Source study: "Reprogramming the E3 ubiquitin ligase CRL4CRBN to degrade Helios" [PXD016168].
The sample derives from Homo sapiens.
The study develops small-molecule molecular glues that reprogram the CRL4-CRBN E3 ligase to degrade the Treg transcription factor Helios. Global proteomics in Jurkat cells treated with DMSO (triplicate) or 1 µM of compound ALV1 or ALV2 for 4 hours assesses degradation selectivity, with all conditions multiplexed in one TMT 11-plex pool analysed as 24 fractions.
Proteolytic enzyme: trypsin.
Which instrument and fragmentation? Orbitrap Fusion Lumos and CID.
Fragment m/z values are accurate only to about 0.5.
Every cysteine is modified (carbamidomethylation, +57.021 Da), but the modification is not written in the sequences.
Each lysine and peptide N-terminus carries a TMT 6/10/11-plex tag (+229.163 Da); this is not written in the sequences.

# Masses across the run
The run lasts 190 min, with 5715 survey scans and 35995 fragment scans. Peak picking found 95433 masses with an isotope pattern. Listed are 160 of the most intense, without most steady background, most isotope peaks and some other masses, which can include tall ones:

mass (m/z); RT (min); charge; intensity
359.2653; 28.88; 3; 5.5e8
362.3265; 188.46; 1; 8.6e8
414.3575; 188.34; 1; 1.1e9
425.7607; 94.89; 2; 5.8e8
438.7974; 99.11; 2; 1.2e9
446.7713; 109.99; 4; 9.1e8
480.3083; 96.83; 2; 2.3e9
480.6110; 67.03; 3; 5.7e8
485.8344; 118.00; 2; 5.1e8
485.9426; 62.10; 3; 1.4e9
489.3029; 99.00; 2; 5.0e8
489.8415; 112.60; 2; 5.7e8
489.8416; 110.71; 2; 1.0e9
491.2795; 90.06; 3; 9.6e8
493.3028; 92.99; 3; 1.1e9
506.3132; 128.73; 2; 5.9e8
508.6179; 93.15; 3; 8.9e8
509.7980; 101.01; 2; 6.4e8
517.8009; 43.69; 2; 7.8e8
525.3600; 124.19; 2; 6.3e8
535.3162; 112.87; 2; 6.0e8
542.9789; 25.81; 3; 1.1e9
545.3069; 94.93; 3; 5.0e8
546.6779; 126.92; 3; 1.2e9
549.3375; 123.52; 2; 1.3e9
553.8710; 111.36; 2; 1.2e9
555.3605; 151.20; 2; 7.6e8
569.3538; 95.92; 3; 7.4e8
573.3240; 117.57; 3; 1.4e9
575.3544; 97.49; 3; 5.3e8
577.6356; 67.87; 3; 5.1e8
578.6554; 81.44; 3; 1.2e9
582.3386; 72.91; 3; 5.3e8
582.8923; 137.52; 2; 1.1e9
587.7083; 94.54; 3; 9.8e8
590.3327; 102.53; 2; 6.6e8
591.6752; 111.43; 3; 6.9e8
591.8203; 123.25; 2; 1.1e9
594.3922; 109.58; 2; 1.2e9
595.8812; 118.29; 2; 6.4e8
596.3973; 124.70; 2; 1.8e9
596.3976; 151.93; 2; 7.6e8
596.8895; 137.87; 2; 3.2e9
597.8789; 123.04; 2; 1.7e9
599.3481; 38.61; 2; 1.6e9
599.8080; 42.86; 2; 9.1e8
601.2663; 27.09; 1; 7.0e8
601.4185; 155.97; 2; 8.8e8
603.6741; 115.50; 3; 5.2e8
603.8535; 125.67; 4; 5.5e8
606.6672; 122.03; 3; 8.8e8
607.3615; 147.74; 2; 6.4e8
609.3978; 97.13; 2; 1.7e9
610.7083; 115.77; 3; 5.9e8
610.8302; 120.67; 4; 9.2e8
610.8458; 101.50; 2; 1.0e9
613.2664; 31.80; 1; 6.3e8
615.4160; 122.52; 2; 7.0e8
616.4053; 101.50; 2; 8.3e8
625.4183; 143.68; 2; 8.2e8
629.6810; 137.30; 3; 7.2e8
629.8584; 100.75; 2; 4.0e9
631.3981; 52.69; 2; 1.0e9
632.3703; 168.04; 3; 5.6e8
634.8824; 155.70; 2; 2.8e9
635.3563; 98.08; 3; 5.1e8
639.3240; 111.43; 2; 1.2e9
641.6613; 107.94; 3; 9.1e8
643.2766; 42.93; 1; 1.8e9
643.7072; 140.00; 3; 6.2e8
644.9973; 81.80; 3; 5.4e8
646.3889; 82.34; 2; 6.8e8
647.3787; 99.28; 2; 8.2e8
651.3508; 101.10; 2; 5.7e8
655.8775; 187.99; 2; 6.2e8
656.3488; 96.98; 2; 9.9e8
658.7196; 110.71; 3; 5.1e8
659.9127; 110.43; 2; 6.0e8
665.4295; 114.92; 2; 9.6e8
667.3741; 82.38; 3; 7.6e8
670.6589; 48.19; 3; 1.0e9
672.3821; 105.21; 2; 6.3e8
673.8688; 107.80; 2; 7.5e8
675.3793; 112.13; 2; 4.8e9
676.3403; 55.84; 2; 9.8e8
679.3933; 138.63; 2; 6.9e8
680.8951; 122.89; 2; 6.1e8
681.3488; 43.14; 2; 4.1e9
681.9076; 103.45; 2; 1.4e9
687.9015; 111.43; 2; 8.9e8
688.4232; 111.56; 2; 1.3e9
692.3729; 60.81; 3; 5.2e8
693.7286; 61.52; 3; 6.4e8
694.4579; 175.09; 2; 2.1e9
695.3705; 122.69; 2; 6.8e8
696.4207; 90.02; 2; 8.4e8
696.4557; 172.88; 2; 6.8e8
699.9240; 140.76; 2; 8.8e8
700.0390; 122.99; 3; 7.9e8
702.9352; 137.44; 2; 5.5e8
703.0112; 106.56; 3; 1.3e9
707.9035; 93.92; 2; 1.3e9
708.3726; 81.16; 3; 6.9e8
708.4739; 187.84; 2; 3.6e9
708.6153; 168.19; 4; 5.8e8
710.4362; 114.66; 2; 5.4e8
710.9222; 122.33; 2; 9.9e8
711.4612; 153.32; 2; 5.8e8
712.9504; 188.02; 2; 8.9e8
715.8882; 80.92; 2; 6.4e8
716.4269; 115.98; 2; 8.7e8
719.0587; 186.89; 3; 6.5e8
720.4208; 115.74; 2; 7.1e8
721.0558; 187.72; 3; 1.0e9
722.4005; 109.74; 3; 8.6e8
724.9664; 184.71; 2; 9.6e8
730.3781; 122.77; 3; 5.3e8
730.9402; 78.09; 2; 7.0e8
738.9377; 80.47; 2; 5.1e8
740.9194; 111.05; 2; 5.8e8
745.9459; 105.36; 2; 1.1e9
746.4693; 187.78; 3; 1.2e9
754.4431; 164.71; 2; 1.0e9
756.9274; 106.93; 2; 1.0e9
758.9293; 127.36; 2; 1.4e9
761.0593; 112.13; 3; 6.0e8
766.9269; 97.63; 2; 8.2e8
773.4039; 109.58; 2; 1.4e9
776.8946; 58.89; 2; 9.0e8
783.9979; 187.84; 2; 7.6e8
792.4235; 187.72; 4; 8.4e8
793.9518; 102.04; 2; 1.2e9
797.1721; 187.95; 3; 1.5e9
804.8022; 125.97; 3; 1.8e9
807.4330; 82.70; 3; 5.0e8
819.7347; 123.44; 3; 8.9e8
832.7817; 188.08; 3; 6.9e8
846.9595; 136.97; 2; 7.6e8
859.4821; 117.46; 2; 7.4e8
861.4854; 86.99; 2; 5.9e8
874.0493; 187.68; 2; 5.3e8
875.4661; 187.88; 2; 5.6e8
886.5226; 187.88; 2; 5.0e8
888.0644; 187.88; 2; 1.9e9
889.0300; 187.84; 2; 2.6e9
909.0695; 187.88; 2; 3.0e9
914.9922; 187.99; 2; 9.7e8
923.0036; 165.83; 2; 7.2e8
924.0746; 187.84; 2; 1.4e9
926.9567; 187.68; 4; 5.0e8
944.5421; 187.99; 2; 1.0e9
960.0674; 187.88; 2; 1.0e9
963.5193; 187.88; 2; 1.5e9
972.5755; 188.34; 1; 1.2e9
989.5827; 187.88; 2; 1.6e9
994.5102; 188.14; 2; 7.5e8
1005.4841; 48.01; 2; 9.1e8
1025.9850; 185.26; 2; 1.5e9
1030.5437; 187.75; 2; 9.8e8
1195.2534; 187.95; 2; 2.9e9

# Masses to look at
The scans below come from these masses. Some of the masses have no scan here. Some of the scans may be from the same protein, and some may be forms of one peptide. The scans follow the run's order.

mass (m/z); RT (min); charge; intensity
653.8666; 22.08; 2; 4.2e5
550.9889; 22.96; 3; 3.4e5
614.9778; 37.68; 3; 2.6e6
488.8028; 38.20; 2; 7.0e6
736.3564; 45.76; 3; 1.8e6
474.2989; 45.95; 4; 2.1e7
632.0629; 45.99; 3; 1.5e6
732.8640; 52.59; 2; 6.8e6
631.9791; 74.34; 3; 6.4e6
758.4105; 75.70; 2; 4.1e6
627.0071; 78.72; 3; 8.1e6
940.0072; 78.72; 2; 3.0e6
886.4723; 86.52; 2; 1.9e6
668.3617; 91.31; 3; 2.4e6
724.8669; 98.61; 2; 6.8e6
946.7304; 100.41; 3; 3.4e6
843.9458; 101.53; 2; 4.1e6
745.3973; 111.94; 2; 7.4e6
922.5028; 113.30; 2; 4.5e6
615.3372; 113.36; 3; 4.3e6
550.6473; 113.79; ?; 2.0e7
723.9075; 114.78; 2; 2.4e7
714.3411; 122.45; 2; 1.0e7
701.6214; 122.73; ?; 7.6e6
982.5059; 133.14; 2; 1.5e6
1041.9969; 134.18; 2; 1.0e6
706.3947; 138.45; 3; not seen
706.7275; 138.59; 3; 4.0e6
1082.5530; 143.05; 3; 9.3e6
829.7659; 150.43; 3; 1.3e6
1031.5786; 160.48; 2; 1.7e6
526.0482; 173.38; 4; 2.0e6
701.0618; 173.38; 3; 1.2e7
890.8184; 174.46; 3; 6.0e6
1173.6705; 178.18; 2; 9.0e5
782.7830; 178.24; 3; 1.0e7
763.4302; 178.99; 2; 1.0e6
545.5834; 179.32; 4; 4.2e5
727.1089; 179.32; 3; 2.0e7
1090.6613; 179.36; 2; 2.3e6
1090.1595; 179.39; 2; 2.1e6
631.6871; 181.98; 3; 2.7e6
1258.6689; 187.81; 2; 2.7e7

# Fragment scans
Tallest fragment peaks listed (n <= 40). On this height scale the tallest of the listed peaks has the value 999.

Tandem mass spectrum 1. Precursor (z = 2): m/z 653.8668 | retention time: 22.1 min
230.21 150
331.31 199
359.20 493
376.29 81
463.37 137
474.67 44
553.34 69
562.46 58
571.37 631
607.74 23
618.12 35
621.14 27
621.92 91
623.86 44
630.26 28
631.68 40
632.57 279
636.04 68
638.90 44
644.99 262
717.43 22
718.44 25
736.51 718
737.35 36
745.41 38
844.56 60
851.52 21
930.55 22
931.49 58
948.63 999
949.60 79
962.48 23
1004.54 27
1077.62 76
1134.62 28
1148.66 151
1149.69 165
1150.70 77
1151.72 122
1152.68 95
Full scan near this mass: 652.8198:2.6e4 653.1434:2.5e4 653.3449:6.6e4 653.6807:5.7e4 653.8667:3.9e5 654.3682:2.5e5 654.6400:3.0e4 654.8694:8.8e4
Peptide call: EPDSSVSK [99%]
What each peak is:
948.63 y7
736.51 y5
571.37 b3
359.20 b1
644.99 prec-H2O²⁺
331.31 a1
463.37 y2
376.29 y1
949.60 y7 isotope
553.34 b3-H2O
844.56 b6
562.46 y3
931.49 b7
745.41 b5
737.35 y5 isotope
718.44 y5-H2O
930.55 y7-H2O
717.43 a5
851.52 y6

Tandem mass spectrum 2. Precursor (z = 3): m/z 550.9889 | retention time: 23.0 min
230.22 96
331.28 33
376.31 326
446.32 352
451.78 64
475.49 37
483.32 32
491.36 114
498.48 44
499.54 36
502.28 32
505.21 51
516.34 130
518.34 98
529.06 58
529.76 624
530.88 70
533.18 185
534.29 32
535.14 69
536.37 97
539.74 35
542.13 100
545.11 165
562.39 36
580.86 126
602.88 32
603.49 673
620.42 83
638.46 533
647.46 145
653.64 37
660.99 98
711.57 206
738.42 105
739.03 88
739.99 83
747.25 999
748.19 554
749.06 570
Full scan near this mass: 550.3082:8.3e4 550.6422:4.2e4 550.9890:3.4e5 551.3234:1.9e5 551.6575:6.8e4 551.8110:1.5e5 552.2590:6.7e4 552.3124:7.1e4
Peptide call: TDVKEEDK [99%]
What each peak is:
603.49 y6²⁺
638.46 b7²⁺
446.32 b2
376.31 y1
516.34 b5²⁺
580.86 b6²⁺
491.36 y2
660.99 y7²⁺
620.42 y3
451.78 b4²⁺
331.28 b1

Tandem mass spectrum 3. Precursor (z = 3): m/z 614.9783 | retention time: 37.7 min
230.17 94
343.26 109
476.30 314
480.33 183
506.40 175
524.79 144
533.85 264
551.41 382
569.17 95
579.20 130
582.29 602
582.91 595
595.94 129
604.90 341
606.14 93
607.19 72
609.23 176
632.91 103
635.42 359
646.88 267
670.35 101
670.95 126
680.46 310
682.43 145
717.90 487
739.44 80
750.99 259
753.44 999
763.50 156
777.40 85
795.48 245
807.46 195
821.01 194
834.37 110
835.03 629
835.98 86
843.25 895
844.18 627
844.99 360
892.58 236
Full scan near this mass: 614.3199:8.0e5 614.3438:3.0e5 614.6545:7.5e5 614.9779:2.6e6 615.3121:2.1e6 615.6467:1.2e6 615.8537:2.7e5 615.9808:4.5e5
Peptide call: LYEQERDEAAAYR [99%]
What each peak is:
753.44 b11²⁺
835.03 b12²⁺
582.29 b7²⁺
717.90 b10²⁺
551.41 y5
635.42 b3
604.90 y10²⁺
476.30 y8²⁺
680.46 y6
646.88 b8²⁺
750.99 y12²⁺
795.48 y7
892.58 b5
480.33 y4
609.23 prec-H2O³⁺
506.40 b2
763.50 b4
682.43 b9²⁺
524.79 b6²⁺
595.94 y10-H2O²⁺
343.26 b1
777.40 y7-H2O

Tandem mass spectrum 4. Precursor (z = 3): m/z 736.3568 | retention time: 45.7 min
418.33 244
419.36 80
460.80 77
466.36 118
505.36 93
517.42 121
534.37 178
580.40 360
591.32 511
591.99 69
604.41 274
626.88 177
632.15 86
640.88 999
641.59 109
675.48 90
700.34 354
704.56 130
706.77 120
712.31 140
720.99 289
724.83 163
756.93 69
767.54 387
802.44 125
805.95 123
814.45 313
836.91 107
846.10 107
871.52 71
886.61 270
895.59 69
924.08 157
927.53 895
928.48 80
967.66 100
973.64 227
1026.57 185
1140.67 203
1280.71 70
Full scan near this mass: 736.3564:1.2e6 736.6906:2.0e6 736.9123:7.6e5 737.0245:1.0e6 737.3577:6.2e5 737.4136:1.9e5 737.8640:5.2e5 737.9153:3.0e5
Peptide call: VHNPCTENVCYSVGVSR [99%]
What each peak is:
640.88 b9²⁺
927.53 y8
591.32 b8²⁺
767.54 y7
580.40 b3
814.45 y14²⁺
720.99 b10²⁺
604.41 y6
886.61 b13-H2O²⁺
418.33 y4
973.64 b15²⁺
1140.67 y10
1026.57 y9
534.37 b7²⁺
924.08 b14²⁺
802.44 b11²⁺
517.42 y5
466.36 b2
846.10 b12²⁺
836.91 b12-H2O²⁺
928.48 y8 isotope
460.80 b6-H2O²⁺
871.52 y15²⁺
1280.71 b9
756.93 y13-H2O²⁺
895.59 b13²⁺

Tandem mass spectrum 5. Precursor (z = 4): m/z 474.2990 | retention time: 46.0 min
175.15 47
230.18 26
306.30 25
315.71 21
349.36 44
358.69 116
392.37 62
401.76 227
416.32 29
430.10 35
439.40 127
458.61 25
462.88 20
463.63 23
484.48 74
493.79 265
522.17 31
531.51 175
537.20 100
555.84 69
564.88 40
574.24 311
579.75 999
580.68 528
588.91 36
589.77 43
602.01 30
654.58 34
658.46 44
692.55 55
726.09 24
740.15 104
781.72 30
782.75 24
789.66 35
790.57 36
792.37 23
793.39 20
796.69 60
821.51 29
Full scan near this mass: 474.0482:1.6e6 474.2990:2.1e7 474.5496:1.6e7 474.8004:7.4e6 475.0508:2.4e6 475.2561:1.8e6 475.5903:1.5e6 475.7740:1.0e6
Peptide call: KKEELYLQR [99%]
What each peak is:
579.75 y4
574.24 b8³⁺
493.79 b6³⁺
401.76 b4³⁺
531.51 b7³⁺
439.40 b5³⁺
740.15 b6²⁺
796.69 b7²⁺
692.55 y5
175.15 y1
654.58 y8²⁺
602.01 b4²⁺
821.51 y6
416.32 y3

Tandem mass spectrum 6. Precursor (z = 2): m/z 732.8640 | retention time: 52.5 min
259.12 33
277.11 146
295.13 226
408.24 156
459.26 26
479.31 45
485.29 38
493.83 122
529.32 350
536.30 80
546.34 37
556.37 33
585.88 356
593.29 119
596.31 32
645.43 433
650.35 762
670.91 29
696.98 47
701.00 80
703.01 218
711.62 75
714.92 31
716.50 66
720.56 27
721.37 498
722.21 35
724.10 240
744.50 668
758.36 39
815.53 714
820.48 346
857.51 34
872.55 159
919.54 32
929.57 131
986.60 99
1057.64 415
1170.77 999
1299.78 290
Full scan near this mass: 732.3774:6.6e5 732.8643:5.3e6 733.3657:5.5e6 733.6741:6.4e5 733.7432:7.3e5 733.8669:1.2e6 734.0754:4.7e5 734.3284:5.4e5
Peptide call: NDSVVAGGGAIEM[Oxidation] [99%]
What each peak is:
1170.77 b11
650.35 y7
815.53 b6
744.50 b5
721.37 y8
645.43 b4
1057.64 b10
529.32 b3-NH3
820.48 y9
1299.78 b12
724.10 prec-H2O²⁺
295.13 y2
872.55 b7
408.24 y3
277.11 y2-H2O
929.57 b8
593.29 y6
986.60 b9
536.30 y5
716.50 a5
479.31 y4
546.34 b3
722.21 y8 isotope
919.54 y10
459.26 b2

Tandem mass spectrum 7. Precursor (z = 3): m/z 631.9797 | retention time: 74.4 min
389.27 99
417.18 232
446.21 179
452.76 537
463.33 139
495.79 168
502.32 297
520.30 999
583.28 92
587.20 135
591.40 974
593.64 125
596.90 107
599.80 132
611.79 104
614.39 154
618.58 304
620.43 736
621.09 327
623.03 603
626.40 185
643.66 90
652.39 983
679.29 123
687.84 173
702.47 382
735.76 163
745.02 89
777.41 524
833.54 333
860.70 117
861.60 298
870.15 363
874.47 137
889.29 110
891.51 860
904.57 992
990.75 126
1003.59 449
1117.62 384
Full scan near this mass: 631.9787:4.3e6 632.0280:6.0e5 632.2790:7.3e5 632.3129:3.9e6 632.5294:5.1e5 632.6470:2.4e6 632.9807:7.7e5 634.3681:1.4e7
Peptide call: QQTDMAVNWAGGLHH [99%]
What each peak is:
520.30 y5
904.57 b6
652.39 b9²⁺
591.40 y6
891.51 y8
777.41 y7
1003.59 b7
1117.62 b8
702.47 b4
870.15 b14²⁺
833.54 b5
502.32 b7²⁺ or y5-H2O
626.40 prec-H2O³⁺
446.21 y8²⁺
687.84 b10²⁺
495.79 y9²⁺
463.33 y4
874.47 y8-NH3
596.90 y11²⁺
389.27 y7²⁺
745.02 b12²⁺

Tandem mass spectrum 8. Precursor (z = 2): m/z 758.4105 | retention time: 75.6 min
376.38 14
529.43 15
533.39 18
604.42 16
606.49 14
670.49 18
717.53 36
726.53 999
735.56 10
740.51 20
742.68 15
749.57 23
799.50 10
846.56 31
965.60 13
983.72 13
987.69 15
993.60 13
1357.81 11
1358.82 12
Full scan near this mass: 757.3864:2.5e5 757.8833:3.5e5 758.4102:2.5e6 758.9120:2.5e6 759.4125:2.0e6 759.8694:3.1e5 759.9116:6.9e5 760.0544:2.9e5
Peptide call: SSEALEFM[Oxidation]K [90%]
What each peak is:
717.53 b5
846.56 b6
749.57 prec-H2O²⁺
670.49 y3
533.39 b3
604.42 b4
993.60 b7

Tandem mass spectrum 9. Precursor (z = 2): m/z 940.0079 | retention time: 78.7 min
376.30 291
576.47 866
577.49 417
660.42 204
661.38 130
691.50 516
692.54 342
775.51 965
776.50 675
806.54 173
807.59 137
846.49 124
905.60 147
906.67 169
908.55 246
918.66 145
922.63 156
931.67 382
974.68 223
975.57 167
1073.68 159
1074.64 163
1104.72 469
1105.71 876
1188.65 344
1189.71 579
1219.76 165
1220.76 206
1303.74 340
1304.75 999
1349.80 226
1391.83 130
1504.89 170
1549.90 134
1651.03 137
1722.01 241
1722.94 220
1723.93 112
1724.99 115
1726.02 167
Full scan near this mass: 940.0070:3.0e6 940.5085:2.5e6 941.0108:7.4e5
Peptide call: TSLEDAQVDDSIK [99%]
What each peak is:
775.51 b5
576.47 y3
691.50 y4
1104.72 y8
577.49 y3 isotope
1188.65 b9
1303.74 b10
376.30 y1
974.68 b7
660.42 b4
806.54 y5
975.57 b7 isotope
1219.76 y9
1073.68 b8
905.60 y6
846.49 b6

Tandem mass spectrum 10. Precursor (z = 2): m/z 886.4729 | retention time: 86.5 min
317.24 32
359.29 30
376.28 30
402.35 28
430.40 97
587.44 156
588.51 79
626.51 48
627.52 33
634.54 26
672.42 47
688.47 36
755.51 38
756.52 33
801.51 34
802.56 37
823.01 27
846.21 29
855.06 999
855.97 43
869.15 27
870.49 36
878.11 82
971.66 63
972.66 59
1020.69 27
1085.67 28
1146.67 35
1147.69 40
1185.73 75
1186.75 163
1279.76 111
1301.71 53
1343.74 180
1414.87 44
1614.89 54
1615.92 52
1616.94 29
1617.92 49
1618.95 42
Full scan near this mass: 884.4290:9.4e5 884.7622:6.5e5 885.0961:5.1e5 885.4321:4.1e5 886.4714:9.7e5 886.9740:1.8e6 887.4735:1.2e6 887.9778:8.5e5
Peptide call: ELDTLSEESYK [99%]
What each peak is:
587.44 b3
588.51 b3 isotope
1185.73 y8
971.66 y6
626.51 y3
755.51 y4
870.49 b6-H2O
688.47 b4
1146.67 b8
801.51 b5
376.28 y1
359.29 b1

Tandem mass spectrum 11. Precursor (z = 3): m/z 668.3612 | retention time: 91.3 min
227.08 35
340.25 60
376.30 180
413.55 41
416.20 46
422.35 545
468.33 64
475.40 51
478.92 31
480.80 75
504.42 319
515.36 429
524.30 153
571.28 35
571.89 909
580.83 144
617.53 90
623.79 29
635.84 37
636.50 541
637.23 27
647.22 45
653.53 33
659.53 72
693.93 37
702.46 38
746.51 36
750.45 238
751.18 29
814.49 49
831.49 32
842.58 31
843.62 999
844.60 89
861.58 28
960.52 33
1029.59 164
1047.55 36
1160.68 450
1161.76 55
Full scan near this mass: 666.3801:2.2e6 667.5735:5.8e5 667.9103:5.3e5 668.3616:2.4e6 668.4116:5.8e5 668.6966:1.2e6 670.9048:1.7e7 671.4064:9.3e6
Peptide call: NTN[Deamidated]AAEESLPEIQK [55%] / N[Deamidated]TNAAEESLPEIQK [40%]
What each peak is for the leading candidate:
843.62 y5
571.89 b9-H2O²⁺
422.35 y5²⁺
1160.68 b9
515.36 b8-H2O²⁺
504.42 y2
750.45 b12²⁺
376.30 y1
1029.59 b8-H2O
524.30 b8²⁺
580.83 b9²⁺
617.53 y3
844.60 y5 isotope
480.80 b7²⁺
1161.76 b9 isotope
702.46 b5
693.93 b11²⁺
1047.55 b8
746.51 y4
960.52 b7
831.49 b6
478.92 y6²⁺

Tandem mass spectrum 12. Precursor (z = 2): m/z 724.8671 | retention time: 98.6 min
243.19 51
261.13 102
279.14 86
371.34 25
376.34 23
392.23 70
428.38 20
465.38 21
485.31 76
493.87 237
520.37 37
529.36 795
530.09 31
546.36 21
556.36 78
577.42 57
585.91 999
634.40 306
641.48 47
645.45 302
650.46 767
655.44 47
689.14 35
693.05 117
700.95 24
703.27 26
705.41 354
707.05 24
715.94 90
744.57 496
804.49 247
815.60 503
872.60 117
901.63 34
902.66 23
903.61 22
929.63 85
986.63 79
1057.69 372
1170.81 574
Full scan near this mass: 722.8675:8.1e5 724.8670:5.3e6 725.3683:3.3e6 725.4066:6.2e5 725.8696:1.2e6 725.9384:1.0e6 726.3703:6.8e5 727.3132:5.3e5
Compared with scan 6, the neutral mass is about 15.99 Da lighter. Shared peaks include that scan's b4, b5, b6, b7, b8, b9, b10 and b11. Moved by the same mass: scan 6's y2 to 279.14, y3 to 392.23, y5 to 520.37, y6 to 577.42, y7 to 634.40.
Peptide call: NDSVVAGGGAIEM [99%]
What each peak is:
529.36 b3-NH3
1170.81 b11
815.60 b6
744.57 b5
1057.69 b10
705.41 y8
634.40 y7
645.45 b4
804.49 y9
872.60 b7
261.13 y2-H2O
715.94 prec-H2O²⁺
279.14 y2
929.63 b8
986.63 b9
392.23 y3
577.42 y6
520.37 y5
901.63 a8
546.36 b3

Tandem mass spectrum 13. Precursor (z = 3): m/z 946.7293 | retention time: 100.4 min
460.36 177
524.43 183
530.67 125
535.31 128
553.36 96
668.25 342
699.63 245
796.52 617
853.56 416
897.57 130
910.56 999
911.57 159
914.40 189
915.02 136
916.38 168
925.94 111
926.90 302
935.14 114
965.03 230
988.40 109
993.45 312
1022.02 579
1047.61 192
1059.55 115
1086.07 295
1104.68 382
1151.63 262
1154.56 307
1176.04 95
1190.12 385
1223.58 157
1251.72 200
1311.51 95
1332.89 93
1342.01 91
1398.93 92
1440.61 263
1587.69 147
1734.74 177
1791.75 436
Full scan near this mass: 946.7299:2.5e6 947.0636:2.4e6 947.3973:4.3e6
Peptide call: YCDCCYCEFFGHGGPPAAPTSR [99%]
What each peak is:
910.56 y10
796.52 y8
1022.02 b14²⁺
1791.75 b11
853.56 y9
1190.12 b18²⁺
1104.68 y12
668.25 b3
993.45 b13²⁺
1154.56 b17²⁺
1086.07 y19²⁺
1440.61 b8
1151.63 b6
699.63 y7 or y14²⁺
965.03 b12²⁺
1251.72 y13
1047.61 y11
524.43 y11²⁺
1734.74 b10
460.36 y4
911.57 y10 isotope
1223.58 y21²⁺
1587.69 b9
535.31 b2-H2O
925.94 y17²⁺
988.40 b5
553.36 b2
1311.51 b7
1332.89 b21²⁺
1398.93 y14

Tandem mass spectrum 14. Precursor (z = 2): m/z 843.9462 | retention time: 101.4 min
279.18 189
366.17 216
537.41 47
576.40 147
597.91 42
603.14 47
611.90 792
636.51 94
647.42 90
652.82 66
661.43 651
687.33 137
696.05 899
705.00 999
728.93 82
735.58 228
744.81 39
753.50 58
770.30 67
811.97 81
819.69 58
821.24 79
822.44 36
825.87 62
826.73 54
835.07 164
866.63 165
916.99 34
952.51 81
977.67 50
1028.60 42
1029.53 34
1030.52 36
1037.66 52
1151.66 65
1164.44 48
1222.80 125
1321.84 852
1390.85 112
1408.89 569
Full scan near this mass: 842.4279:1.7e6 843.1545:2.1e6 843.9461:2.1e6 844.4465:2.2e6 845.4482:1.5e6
Peptide call: LGHVVMGNNAVSPY [99%]
What each peak is:
705.00 b12²⁺
696.05 b12-H2O²⁺
1321.84 b11
611.90 b10²⁺
661.43 b11²⁺
1408.89 b12
735.58 b5
366.17 y3
279.18 y2
866.63 b6
835.07 prec-H2O²⁺
576.40 b9²⁺
1222.80 b10
1390.85 b12-H2O
636.51 b4
952.51 y9
1151.66 b9
753.50 b13²⁺
1037.66 b8
537.41 b3

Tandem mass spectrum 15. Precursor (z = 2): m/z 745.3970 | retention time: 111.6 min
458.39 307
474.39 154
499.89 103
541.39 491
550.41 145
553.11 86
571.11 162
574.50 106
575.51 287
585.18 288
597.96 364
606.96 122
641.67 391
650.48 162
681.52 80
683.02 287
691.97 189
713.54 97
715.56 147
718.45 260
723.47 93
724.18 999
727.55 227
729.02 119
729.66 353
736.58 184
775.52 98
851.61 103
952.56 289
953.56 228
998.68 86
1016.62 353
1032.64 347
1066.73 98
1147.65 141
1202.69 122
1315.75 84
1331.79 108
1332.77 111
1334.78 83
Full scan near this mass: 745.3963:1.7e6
Peptide call: LDQETAQ[Deamidated]WLR [95%]
What each peak is:
1016.62 b7
1032.64 y8
458.39 b2
736.58 prec-H2O²⁺
474.39 y3
715.56 b4
1147.65 y9
1202.69 b8
574.50 y9²⁺
775.52 y6
998.68 b7-H2O
1315.75 b9

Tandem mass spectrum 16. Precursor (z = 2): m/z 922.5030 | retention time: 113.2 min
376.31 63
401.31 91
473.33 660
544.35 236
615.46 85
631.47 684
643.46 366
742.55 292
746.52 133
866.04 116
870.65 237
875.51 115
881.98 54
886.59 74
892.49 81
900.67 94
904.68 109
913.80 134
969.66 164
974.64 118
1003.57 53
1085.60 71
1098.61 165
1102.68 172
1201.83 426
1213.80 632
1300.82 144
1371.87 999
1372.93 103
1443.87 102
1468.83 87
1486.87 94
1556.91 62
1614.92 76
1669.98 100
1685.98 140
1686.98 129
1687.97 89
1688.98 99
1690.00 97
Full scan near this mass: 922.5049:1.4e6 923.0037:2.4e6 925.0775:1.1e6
Peptide call: GADAVVQVEDTELIR [99%]
What each peak is:
1371.87 y12
631.47 y5
473.33 b3
1213.80 b10
1201.83 y10
643.46 b5
742.55 b6
870.65 b7
544.35 b4
1102.68 y9
1098.61 b9
969.66 b8
1300.82 y11
913.80 prec-H2O²⁺
746.52 y6
974.64 y8
875.51 y7
1372.93 y12 isotope
1443.87 b12
1669.98 b14
1486.87 y13
401.31 y3
1468.83 y13-H2O
615.46 a5
1085.60 y9-NH3
1556.91 b13

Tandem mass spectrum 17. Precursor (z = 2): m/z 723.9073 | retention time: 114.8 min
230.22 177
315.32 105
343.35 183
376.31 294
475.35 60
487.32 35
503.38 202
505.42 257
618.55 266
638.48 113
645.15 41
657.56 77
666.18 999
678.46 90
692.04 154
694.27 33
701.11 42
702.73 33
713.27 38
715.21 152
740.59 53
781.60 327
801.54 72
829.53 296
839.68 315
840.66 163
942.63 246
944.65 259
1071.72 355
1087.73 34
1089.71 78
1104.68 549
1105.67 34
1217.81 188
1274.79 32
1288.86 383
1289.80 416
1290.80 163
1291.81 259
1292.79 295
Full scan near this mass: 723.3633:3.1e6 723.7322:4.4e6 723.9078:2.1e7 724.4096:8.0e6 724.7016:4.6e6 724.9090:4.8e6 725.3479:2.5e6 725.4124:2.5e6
Peptide call: LCYYIEK [99%]
What each peak is:
1104.68 y6
1071.72 b6
781.60 y4
829.53 b4
376.31 y1
618.55 y3
944.65 y5
505.42 y2
942.63 b5
503.38 b2
343.35 b1
715.21 prec-H2O²⁺
638.48 a3
315.32 a1
801.54 a4
475.35 a2
487.32 y2-H2O
1105.67 y6 isotope
1087.73 y6-NH3

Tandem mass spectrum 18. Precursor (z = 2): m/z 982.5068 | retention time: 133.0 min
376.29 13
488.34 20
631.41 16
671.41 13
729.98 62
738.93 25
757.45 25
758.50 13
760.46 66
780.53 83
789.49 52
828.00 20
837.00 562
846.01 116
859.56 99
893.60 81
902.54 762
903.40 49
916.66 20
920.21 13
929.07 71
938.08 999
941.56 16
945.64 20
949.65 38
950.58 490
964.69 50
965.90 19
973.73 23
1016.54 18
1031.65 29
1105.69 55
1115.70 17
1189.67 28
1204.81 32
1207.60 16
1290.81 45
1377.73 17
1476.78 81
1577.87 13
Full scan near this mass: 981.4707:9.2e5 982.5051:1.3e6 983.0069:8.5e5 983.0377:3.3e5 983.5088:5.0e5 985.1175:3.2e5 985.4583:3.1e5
Peptide call: SQDAEVGDGTTSVTLLAA [90%]
What each peak is:
859.56 b6
1476.78 b13
760.46 b5
1105.69 y12
1290.81 b11
1204.81 y13
1031.65 b8
1189.67 b10
757.45 y8-H2O
973.73 prec-H2O²⁺
488.34 y5
916.66 b7
1377.73 b12
631.41 b4
1577.87 b14
758.50 y8-H2O isotope

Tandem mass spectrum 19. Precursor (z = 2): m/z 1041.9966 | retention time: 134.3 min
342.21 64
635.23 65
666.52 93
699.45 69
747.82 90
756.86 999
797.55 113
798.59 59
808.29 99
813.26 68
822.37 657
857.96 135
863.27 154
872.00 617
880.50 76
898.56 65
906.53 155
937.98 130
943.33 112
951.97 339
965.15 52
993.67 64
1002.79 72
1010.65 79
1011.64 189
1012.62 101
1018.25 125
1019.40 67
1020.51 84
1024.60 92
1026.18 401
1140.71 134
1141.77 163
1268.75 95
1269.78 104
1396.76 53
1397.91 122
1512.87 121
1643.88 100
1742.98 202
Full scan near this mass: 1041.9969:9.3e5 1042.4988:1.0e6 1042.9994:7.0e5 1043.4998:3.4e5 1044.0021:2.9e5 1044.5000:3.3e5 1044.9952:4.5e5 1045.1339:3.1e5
Peptide call: VHTVMTLEQQDMVCY [99%]
What each peak is:
756.86 b11²⁺
822.37 b12²⁺
1011.64 b7
1140.71 b8
797.55 b5
943.33 y7
1012.62 b7 isotope
1268.75 b9
666.52 b4
880.50 b6-H2O
898.56 b6
993.67 b7-H2O
342.21 y2
798.59 b5 isotope
1396.76 b10

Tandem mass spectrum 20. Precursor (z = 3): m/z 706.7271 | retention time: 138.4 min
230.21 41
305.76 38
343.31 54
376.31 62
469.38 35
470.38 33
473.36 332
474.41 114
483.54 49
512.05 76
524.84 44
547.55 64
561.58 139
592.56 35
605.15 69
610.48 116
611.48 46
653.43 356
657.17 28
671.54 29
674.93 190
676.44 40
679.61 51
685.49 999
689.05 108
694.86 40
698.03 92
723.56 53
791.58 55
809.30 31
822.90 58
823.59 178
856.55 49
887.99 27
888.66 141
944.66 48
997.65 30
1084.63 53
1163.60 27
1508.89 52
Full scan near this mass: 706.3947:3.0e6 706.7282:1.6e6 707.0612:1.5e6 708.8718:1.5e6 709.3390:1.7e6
Peptide call: LPFCAM[Oxidation]GVSSVIHPK via the M+1 peak [99%]
What each peak is:
685.49 y11²⁺
473.36 y2
561.58 b8²⁺
610.48 y3
474.41 y2 isotope
689.05 b11-H2O²⁺
698.03 b11²⁺
512.05 b7²⁺
605.15 b9²⁺
376.31 y1
822.90 b13²⁺
343.31 b1
723.56 y4
611.48 y3 isotope
305.76 y3²⁺
887.99 y14²⁺

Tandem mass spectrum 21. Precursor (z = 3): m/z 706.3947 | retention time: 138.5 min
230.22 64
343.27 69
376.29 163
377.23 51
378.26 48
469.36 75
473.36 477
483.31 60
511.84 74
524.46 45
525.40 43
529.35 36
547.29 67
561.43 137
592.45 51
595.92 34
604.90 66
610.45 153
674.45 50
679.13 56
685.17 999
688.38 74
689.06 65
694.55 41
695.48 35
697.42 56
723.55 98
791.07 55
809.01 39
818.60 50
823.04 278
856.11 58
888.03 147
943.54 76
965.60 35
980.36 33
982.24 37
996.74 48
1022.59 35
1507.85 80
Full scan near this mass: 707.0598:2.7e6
Peptide call: LPFCAM[Oxidation]GVSSVIHPK [99%]
What each peak is:
473.36 y2
823.04 b13²⁺
376.29 y1
610.45 y3
888.03 y14²⁺
561.43 b8²⁺
723.55 y4
1507.85 b12
511.84 b7²⁺
343.27 b1
604.90 b9²⁺
689.06 b11-H2O²⁺
483.31 b6²⁺
377.23 y1 isotope
818.60 b5
996.74 y7
1022.59 b7
965.60 b6
595.92 b9-H2O²⁺

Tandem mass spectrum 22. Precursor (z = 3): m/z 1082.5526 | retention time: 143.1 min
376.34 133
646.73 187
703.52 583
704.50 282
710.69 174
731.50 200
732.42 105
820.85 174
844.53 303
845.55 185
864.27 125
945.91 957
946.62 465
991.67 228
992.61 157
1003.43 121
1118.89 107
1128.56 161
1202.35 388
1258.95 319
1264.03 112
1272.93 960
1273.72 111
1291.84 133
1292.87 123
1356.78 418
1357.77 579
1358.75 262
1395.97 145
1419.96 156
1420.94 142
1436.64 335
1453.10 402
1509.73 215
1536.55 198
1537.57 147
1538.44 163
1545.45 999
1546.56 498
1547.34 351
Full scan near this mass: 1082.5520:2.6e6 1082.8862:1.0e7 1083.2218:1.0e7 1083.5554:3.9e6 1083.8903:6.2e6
Peptide call: INCNIFSYDYSGYGASSGKPTEK [99%]
What each peak is:
945.91 y14²⁺
703.52 y4
1356.78 b9
844.53 b5
704.50 y4 isotope
991.67 b6
731.50 b4
646.73 y8²⁺
845.55 b5 isotope
820.85 y12²⁺
710.69 y10²⁺
1128.56 y17²⁺
992.61 b6 isotope
1419.96 y10
1420.94 y10 isotope
376.34 y1
1291.84 y8
864.27 y13²⁺
1292.87 y8 isotope
1003.43 y15²⁺
732.42 b4 isotope

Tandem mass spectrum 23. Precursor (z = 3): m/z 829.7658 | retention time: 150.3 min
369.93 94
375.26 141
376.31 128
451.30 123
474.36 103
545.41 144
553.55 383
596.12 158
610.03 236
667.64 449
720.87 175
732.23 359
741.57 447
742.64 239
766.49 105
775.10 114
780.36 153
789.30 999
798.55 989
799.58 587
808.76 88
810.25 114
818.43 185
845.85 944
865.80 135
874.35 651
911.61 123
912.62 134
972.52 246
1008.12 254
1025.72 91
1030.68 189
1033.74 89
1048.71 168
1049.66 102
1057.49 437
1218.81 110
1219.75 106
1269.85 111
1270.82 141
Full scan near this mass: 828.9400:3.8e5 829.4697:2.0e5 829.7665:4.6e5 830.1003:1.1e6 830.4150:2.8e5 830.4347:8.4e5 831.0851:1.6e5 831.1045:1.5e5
Peptide call: EHQNYFGIDENLGPVAVSIR [99%]
What each peak is:
789.30 b11²⁺
798.55 y8
845.85 b12²⁺
874.35 b13²⁺
799.58 y8 isotope
667.64 b9²⁺
741.57 y7
1057.49 b17²⁺
553.55 b7²⁺
732.23 b10²⁺
742.64 y7 isotope
610.03 b8²⁺
720.87 y14²⁺
545.41 y5
375.26 y3
911.61 y9
451.30 b5²⁺
1269.85 y12
1218.81 b8
1219.75 b8 isotope
474.36 y4
369.93 b4²⁺
1025.72 y10

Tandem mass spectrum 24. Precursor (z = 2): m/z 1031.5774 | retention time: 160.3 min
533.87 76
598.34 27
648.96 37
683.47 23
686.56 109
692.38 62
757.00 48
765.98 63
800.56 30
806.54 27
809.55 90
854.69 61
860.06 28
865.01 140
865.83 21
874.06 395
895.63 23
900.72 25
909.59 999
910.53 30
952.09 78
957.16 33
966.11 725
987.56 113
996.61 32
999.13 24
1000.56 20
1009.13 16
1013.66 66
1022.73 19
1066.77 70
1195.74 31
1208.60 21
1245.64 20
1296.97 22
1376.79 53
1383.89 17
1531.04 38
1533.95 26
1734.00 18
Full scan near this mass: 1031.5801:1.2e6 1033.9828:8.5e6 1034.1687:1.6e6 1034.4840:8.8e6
Peptide call: VKPAPDETSFSEALL [99%]
What each peak is:
909.59 b13²⁺
966.11 b14²⁺
874.06 b12²⁺
865.01 b12-H2O²⁺
686.56 b2
809.55 b11²⁺
1066.77 b6
765.98 b10²⁺
854.69 b4
1376.79 y13
1531.04 b10
648.96 b8²⁺
996.61 y9
1195.74 b7
1296.97 b8
1208.60 y11
1734.00 y14
1383.89 b9

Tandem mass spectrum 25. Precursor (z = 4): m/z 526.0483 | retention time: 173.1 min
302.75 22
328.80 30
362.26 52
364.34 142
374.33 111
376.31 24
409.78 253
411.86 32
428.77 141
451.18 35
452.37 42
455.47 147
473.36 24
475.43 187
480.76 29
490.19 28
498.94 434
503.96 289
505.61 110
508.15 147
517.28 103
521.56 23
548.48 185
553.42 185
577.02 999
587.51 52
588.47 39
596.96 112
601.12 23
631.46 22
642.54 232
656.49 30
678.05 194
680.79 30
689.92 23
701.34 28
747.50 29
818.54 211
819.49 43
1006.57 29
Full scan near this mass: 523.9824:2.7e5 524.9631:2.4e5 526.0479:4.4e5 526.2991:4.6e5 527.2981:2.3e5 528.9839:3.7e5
Against scan 21, the neutral mass is about 16.00 Da lighter. Recurring here: scan 21's b5, y1 and y2. Shifted by that mass, divided by the ion's charge: that scan's b6²⁺ to 475.43, b7 to 1006.57, b7²⁺ to 503.96, b8²⁺ to 553.42, b9²⁺ to 596.96.
Peptide call: LPFCAMGVSSVIHPK [99%]
What each peak is:
577.02 y9²⁺
498.94 y7²⁺
503.96 b7²⁺
409.78 b5²⁺
642.54 y10²⁺
818.54 b5
678.05 y11²⁺
475.43 b6²⁺
548.48 y8²⁺
553.42 b8²⁺
455.47 y6²⁺ or y2-H2O
428.77 y10³⁺
596.96 b9²⁺
374.33 b4²⁺
505.61 y12³⁺
587.51 b3
362.26 y4²⁺
819.49 b5 isotope
452.37 y11³⁺
411.86 y5²⁺
747.50 b4
1006.57 b7
376.31 y1
473.36 y2
689.92 b11²⁺
631.46 b10-H2O²⁺

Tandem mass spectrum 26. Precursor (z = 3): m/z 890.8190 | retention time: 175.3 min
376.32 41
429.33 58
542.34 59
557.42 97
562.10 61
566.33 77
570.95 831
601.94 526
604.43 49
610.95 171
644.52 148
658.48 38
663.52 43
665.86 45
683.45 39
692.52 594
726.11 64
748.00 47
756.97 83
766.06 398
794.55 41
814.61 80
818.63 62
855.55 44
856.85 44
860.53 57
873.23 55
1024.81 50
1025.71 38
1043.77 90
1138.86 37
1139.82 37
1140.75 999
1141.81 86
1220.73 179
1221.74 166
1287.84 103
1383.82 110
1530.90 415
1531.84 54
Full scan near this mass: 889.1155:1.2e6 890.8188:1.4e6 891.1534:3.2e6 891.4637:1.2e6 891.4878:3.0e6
Peptide call: SLDITTSTTAYFPPGATLNNK [90%]
What each peak is:
1140.75 y9
570.95 y9²⁺
692.52 b11²⁺
601.94 b10-H2O²⁺
1530.90 b12
766.06 b12²⁺
1220.73 b10
610.95 b10²⁺
1221.74 b10 isotope
644.52 y10²⁺
1383.82 b11
1287.84 y10
1043.77 y8
1141.81 y9 isotope
756.97 b12-H2O²⁺
814.61 b13²⁺
726.11 y11²⁺
818.63 y5
860.53 b6
1531.84 b12 isotope
604.43 y3
376.32 y1
683.45 b11-H2O²⁺
658.48 b4

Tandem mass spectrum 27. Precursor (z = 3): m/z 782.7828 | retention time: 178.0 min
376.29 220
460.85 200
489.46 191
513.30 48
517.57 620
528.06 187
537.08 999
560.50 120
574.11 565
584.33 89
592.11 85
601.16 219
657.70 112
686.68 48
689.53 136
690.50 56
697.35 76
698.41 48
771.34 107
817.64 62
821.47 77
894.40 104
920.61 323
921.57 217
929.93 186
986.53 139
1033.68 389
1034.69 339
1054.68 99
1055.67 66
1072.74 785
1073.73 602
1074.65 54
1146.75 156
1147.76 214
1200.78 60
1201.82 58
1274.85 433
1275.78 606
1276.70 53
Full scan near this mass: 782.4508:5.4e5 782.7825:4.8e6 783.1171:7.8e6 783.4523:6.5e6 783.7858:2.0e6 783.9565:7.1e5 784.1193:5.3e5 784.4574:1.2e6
Peptide call: ALYEDVILQPGTQEALK [99%]
What each peak is:
537.08 y8²⁺
1072.74 y8
517.57 b7²⁺
1073.73 y8 isotope
574.11 b8²⁺
1274.85 b9
1033.68 b7
920.61 b6
376.29 y1
601.16 y9²⁺
921.57 b6 isotope
460.85 b6²⁺
489.46 y2
528.06 y8-H2O²⁺
929.93 b15²⁺
1146.75 b8
986.53 b16²⁺
689.53 y4
560.50 y3
657.70 y10²⁺
894.40 b14²⁺
1054.68 y8-H2O
592.11 y9-H2O²⁺
821.47 b5
817.64 y5
1200.78 y9
690.50 y4 isotope
686.68 b10²⁺

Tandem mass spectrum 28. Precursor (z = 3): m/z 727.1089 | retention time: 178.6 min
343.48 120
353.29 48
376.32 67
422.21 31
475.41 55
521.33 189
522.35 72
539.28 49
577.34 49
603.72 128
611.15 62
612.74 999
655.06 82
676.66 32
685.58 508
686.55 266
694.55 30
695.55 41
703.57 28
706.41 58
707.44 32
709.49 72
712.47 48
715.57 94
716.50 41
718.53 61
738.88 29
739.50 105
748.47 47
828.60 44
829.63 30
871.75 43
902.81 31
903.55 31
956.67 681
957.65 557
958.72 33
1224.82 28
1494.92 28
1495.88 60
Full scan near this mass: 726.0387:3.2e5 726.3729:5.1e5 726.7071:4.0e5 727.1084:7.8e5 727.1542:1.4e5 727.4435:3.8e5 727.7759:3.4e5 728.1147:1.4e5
Peptide call: LTGDVLQPPGTSVPIVK [99%]
What each peak is:
612.74 y10²⁺
956.67 b7
685.58 y4
686.55 y4 isotope
343.48 y4²⁺ or b1
715.57 b5
655.06 b11²⁺
376.32 y1
475.41 y2
828.60 b6
871.75 y6
716.50 b5 isotope
676.66 y11²⁺
902.81 b16²⁺
829.63 b6 isotope
1494.92 b13

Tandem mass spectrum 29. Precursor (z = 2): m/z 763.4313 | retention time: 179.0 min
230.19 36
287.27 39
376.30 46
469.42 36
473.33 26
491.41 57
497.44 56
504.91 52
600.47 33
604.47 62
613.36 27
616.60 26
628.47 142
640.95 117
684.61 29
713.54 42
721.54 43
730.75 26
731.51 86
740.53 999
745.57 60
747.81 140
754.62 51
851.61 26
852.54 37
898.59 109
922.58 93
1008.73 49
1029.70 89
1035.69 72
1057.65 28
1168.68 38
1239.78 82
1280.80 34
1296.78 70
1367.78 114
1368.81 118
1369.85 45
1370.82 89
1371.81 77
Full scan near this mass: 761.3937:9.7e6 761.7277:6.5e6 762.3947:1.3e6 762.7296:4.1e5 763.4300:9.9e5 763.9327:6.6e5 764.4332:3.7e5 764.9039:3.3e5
Peptide call: GPLMMYIS[Formyl]K [90%]
What each peak is:
628.47 b4
898.59 y5
922.58 b6
1029.70 y6
731.51 a5
1239.78 y8
1035.69 b7
604.47 y3
491.41 y2
497.44 b3
754.62 prec-H2O²⁺
376.30 y1
287.27 b1
469.42 a3
600.47 a4
473.33 y2-H2O

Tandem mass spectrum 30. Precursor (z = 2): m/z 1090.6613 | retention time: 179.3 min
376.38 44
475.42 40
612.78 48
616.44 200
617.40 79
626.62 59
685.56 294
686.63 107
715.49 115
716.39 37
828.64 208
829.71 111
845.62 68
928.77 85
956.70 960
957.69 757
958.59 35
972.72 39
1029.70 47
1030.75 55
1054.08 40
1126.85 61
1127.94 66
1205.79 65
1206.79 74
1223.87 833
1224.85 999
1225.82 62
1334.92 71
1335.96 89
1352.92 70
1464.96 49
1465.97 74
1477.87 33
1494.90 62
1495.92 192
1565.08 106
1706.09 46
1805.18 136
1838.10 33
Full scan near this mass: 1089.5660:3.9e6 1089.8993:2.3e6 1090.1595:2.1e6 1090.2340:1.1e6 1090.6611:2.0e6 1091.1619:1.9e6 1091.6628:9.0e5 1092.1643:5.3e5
Compared with scan 28, the neutral mass is about 1.00 Da heavier. The peaks in common include that scan's b5, b6, y1, y2, y4 and y10²⁺.
Peptide call: LTGDVLQ[Deamidated]PPGTSVPIVK [55%] / LTGDVLQPPGTSVPIVK via the M+1 peak [35%]
What each peak is for the leading candidate:
1223.87 y10
685.56 y4
828.64 b6
616.44 b4
1495.92 b13
1805.18 b16
715.49 b5
829.71 b6 isotope
686.63 y4 isotope
1565.08 y13
1335.96 y11-NH3
617.40 b4 isotope
1206.79 y10-NH3
1465.97 y12
1334.92 y11-H2O
1352.92 y11
1205.79 y10-H2O
1126.85 y9
612.78 y10²⁺
1029.70 y8
1706.09 b15
376.38 y1
475.42 y2
972.72 y7
716.39 b5 isotope
1477.87 b13-H2O
1838.10 y16

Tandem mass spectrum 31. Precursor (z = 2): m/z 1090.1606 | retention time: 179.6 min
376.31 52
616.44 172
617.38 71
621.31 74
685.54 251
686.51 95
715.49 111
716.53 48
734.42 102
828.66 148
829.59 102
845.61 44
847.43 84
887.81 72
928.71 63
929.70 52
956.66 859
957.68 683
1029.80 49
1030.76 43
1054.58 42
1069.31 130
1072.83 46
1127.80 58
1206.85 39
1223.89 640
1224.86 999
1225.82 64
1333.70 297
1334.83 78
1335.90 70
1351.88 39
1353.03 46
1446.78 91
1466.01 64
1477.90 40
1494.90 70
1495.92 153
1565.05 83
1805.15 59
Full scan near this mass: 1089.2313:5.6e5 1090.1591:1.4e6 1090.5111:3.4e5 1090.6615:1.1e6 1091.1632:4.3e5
The same neutral mass as scan 28, in a different charge state. Recurring here: that scan's b5, b6, b7, b13, y1 and y4.
Peptide call: LTGDVLQPPGTSVPIVK [90%]
What each peak is:
956.66 b7
1223.89 y10
685.54 y4
616.44 b4
828.66 b6
715.49 b5
829.59 b6 isotope
686.51 y4 isotope
617.38 b4 isotope
1494.90 b13
928.71 a7
376.31 y1
1029.80 y8
716.53 b5 isotope
1477.90 b13-NH3
1206.85 y10-NH3
1351.88 y11

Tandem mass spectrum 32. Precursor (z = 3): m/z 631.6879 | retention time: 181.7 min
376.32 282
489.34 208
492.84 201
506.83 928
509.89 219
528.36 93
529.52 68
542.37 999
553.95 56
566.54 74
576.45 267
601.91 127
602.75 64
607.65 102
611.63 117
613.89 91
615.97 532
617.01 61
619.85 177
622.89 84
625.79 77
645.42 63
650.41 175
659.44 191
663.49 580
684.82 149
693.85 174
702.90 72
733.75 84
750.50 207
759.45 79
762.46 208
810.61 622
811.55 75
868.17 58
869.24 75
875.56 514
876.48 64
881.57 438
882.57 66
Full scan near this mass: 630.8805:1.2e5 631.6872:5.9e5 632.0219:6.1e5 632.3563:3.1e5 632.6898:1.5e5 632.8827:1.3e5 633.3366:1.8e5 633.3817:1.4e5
Peptide call: SCWVLHAFSSLK [99%]
What each peak is:
542.37 b7²⁺
506.83 b6²⁺
810.61 y5
663.49 y4
615.97 y9²⁺ or b8²⁺
875.56 b5
881.57 y6
376.32 y1
576.45 y3
509.89 y7²⁺
762.46 b4
489.34 y2
750.50 b11-H2O²⁺
659.44 b9²⁺
650.41 b9-H2O²⁺
759.45 b11²⁺
625.79 prec-H2O³⁺
811.55 y5 isotope
566.54 y8²⁺
702.90 b10²⁺
882.57 y6 isotope
876.48 b5 isotope

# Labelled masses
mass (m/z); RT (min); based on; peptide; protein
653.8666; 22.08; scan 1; EPDSSVSK; SREK1 (or a close relative)
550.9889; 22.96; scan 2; TDVKEEDK; HDAC2
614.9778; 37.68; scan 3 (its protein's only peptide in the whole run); LYEQERDEAAAYR; APBA1 (rests on one peptide)
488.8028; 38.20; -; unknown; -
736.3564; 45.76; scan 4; VHNPCTENVCYSVGVSR; SIPA1L2
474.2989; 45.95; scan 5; KKEELYLQR; SMC4
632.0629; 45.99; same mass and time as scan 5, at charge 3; KKEELYLQR; SMC4
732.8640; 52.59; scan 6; NDSVVAGGGAIEM[Oxidation]; CCT7
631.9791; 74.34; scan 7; QQTDMAVNWAGGLHH; HDAC2
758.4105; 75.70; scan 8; SSEALEFM[Oxidation]K; BSDC1
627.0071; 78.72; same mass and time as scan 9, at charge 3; TSLEDAQVDDSIK; ZNF106
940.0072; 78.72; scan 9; TSLEDAQVDDSIK; ZNF106
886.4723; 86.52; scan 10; ELDTLSEESYK; YWHAE (or a close relative)
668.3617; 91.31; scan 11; NTN[Deamidated]AAEESLPEIQK (site uncertain); SMC4
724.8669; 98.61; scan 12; NDSVVAGGGAIEM; CCT7
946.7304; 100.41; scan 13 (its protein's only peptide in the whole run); YCDCCYCEFFGHGGPPAAPTSR; FAM193A (rests on one peptide)
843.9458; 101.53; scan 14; LGHVVMGNNAVSPY; EIF3E
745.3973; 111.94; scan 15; LDQETAQ[Deamidated]WLR; PGM2
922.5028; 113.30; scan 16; GADAVVQVEDTELIR; GPHN
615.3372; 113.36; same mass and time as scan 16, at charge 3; GADAVVQVEDTELIR; GPHN
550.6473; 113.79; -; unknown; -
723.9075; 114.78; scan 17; LCYYIEK; SCML2
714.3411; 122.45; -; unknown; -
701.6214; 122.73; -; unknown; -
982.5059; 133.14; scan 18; SQDAEVGDGTTSVTLLAA; CCT7
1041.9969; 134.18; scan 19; VHTVMTLEQQDMVCY; ILF2
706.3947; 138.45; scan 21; LPFCAM[Oxidation]GVSSVIHPK; CPOX
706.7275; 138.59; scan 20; LPFCAM[Oxidation]GVSSVIHPK via the M+1 peak; CPOX
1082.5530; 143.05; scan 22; INCNIFSYDYSGYGASSGKPTEK; ABHD17B
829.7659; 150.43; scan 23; EHQNYFGIDENLGPVAVSIR; SIPA1L2
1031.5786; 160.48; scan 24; VKPAPDETSFSEALL; ILF2
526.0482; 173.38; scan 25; LPFCAMGVSSVIHPK; CPOX
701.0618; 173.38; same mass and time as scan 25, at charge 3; LPFCAMGVSSVIHPK; CPOX
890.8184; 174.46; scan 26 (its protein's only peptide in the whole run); SLDITTSTTAYFPPGATLNNK; DNAJC10 (rests on one peptide)
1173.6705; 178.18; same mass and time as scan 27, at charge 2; ALYEDVILQPGTQEALK; EP400
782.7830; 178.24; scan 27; ALYEDVILQPGTQEALK; EP400
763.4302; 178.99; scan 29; GPLMMYIS[Formyl]K; EEF2
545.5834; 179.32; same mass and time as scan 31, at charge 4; LTGDVLQPPGTSVPIVK; SCML2
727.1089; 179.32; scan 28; LTGDVLQPPGTSVPIVK; SCML2
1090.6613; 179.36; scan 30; LTGDVLQ[Deamidated]PPGTSVPIVK (uncertain); SCML2
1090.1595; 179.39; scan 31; LTGDVLQPPGTSVPIVK; SCML2
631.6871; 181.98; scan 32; SCWVLHAFSSLK; IPO8
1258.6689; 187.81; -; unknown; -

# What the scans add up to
- Scans 2 and 7: 2 peptides of Histone deacetylase 2 (HDAC2, Q92769). These scans cover residues 128-142 and 459-466 of its 488 residues.
- Scans 4 and 23: 2 peptides of Signal-induced proliferation-associated 1-like protein 2 (SIPA1L2, Q9P2F8). These scans cover residues 495-514 and 737-753 of its 1722 residues.
- Scans 5 and 11: 2 peptides of Structural maintenance of chromosomes protein 4 (SMC4, Q9NTJ3). These scans cover residues 975-988 and 1098-1106 of its 1288 residues.
- Scans 6, 12 and 18: 2 peptides of T-complex protein 1 subunit eta (CCT7, Q99832). These scans cover residues 85-102 and 402-414 of its 543 residues.
- Scans 17, 28, 30 and 31: 2 peptides of Sex comb on midleg-like protein 2 (SCML2, Q9UQR0). These scans cover residues 232-248 and 687-693 of its 700 residues.
- Scans 19 and 24: 2 peptides of Interleukin enhancer-binding factor 2 (ILF2, Q12905). These scans cover residues 44-58 and 298-312 of its 390 residues.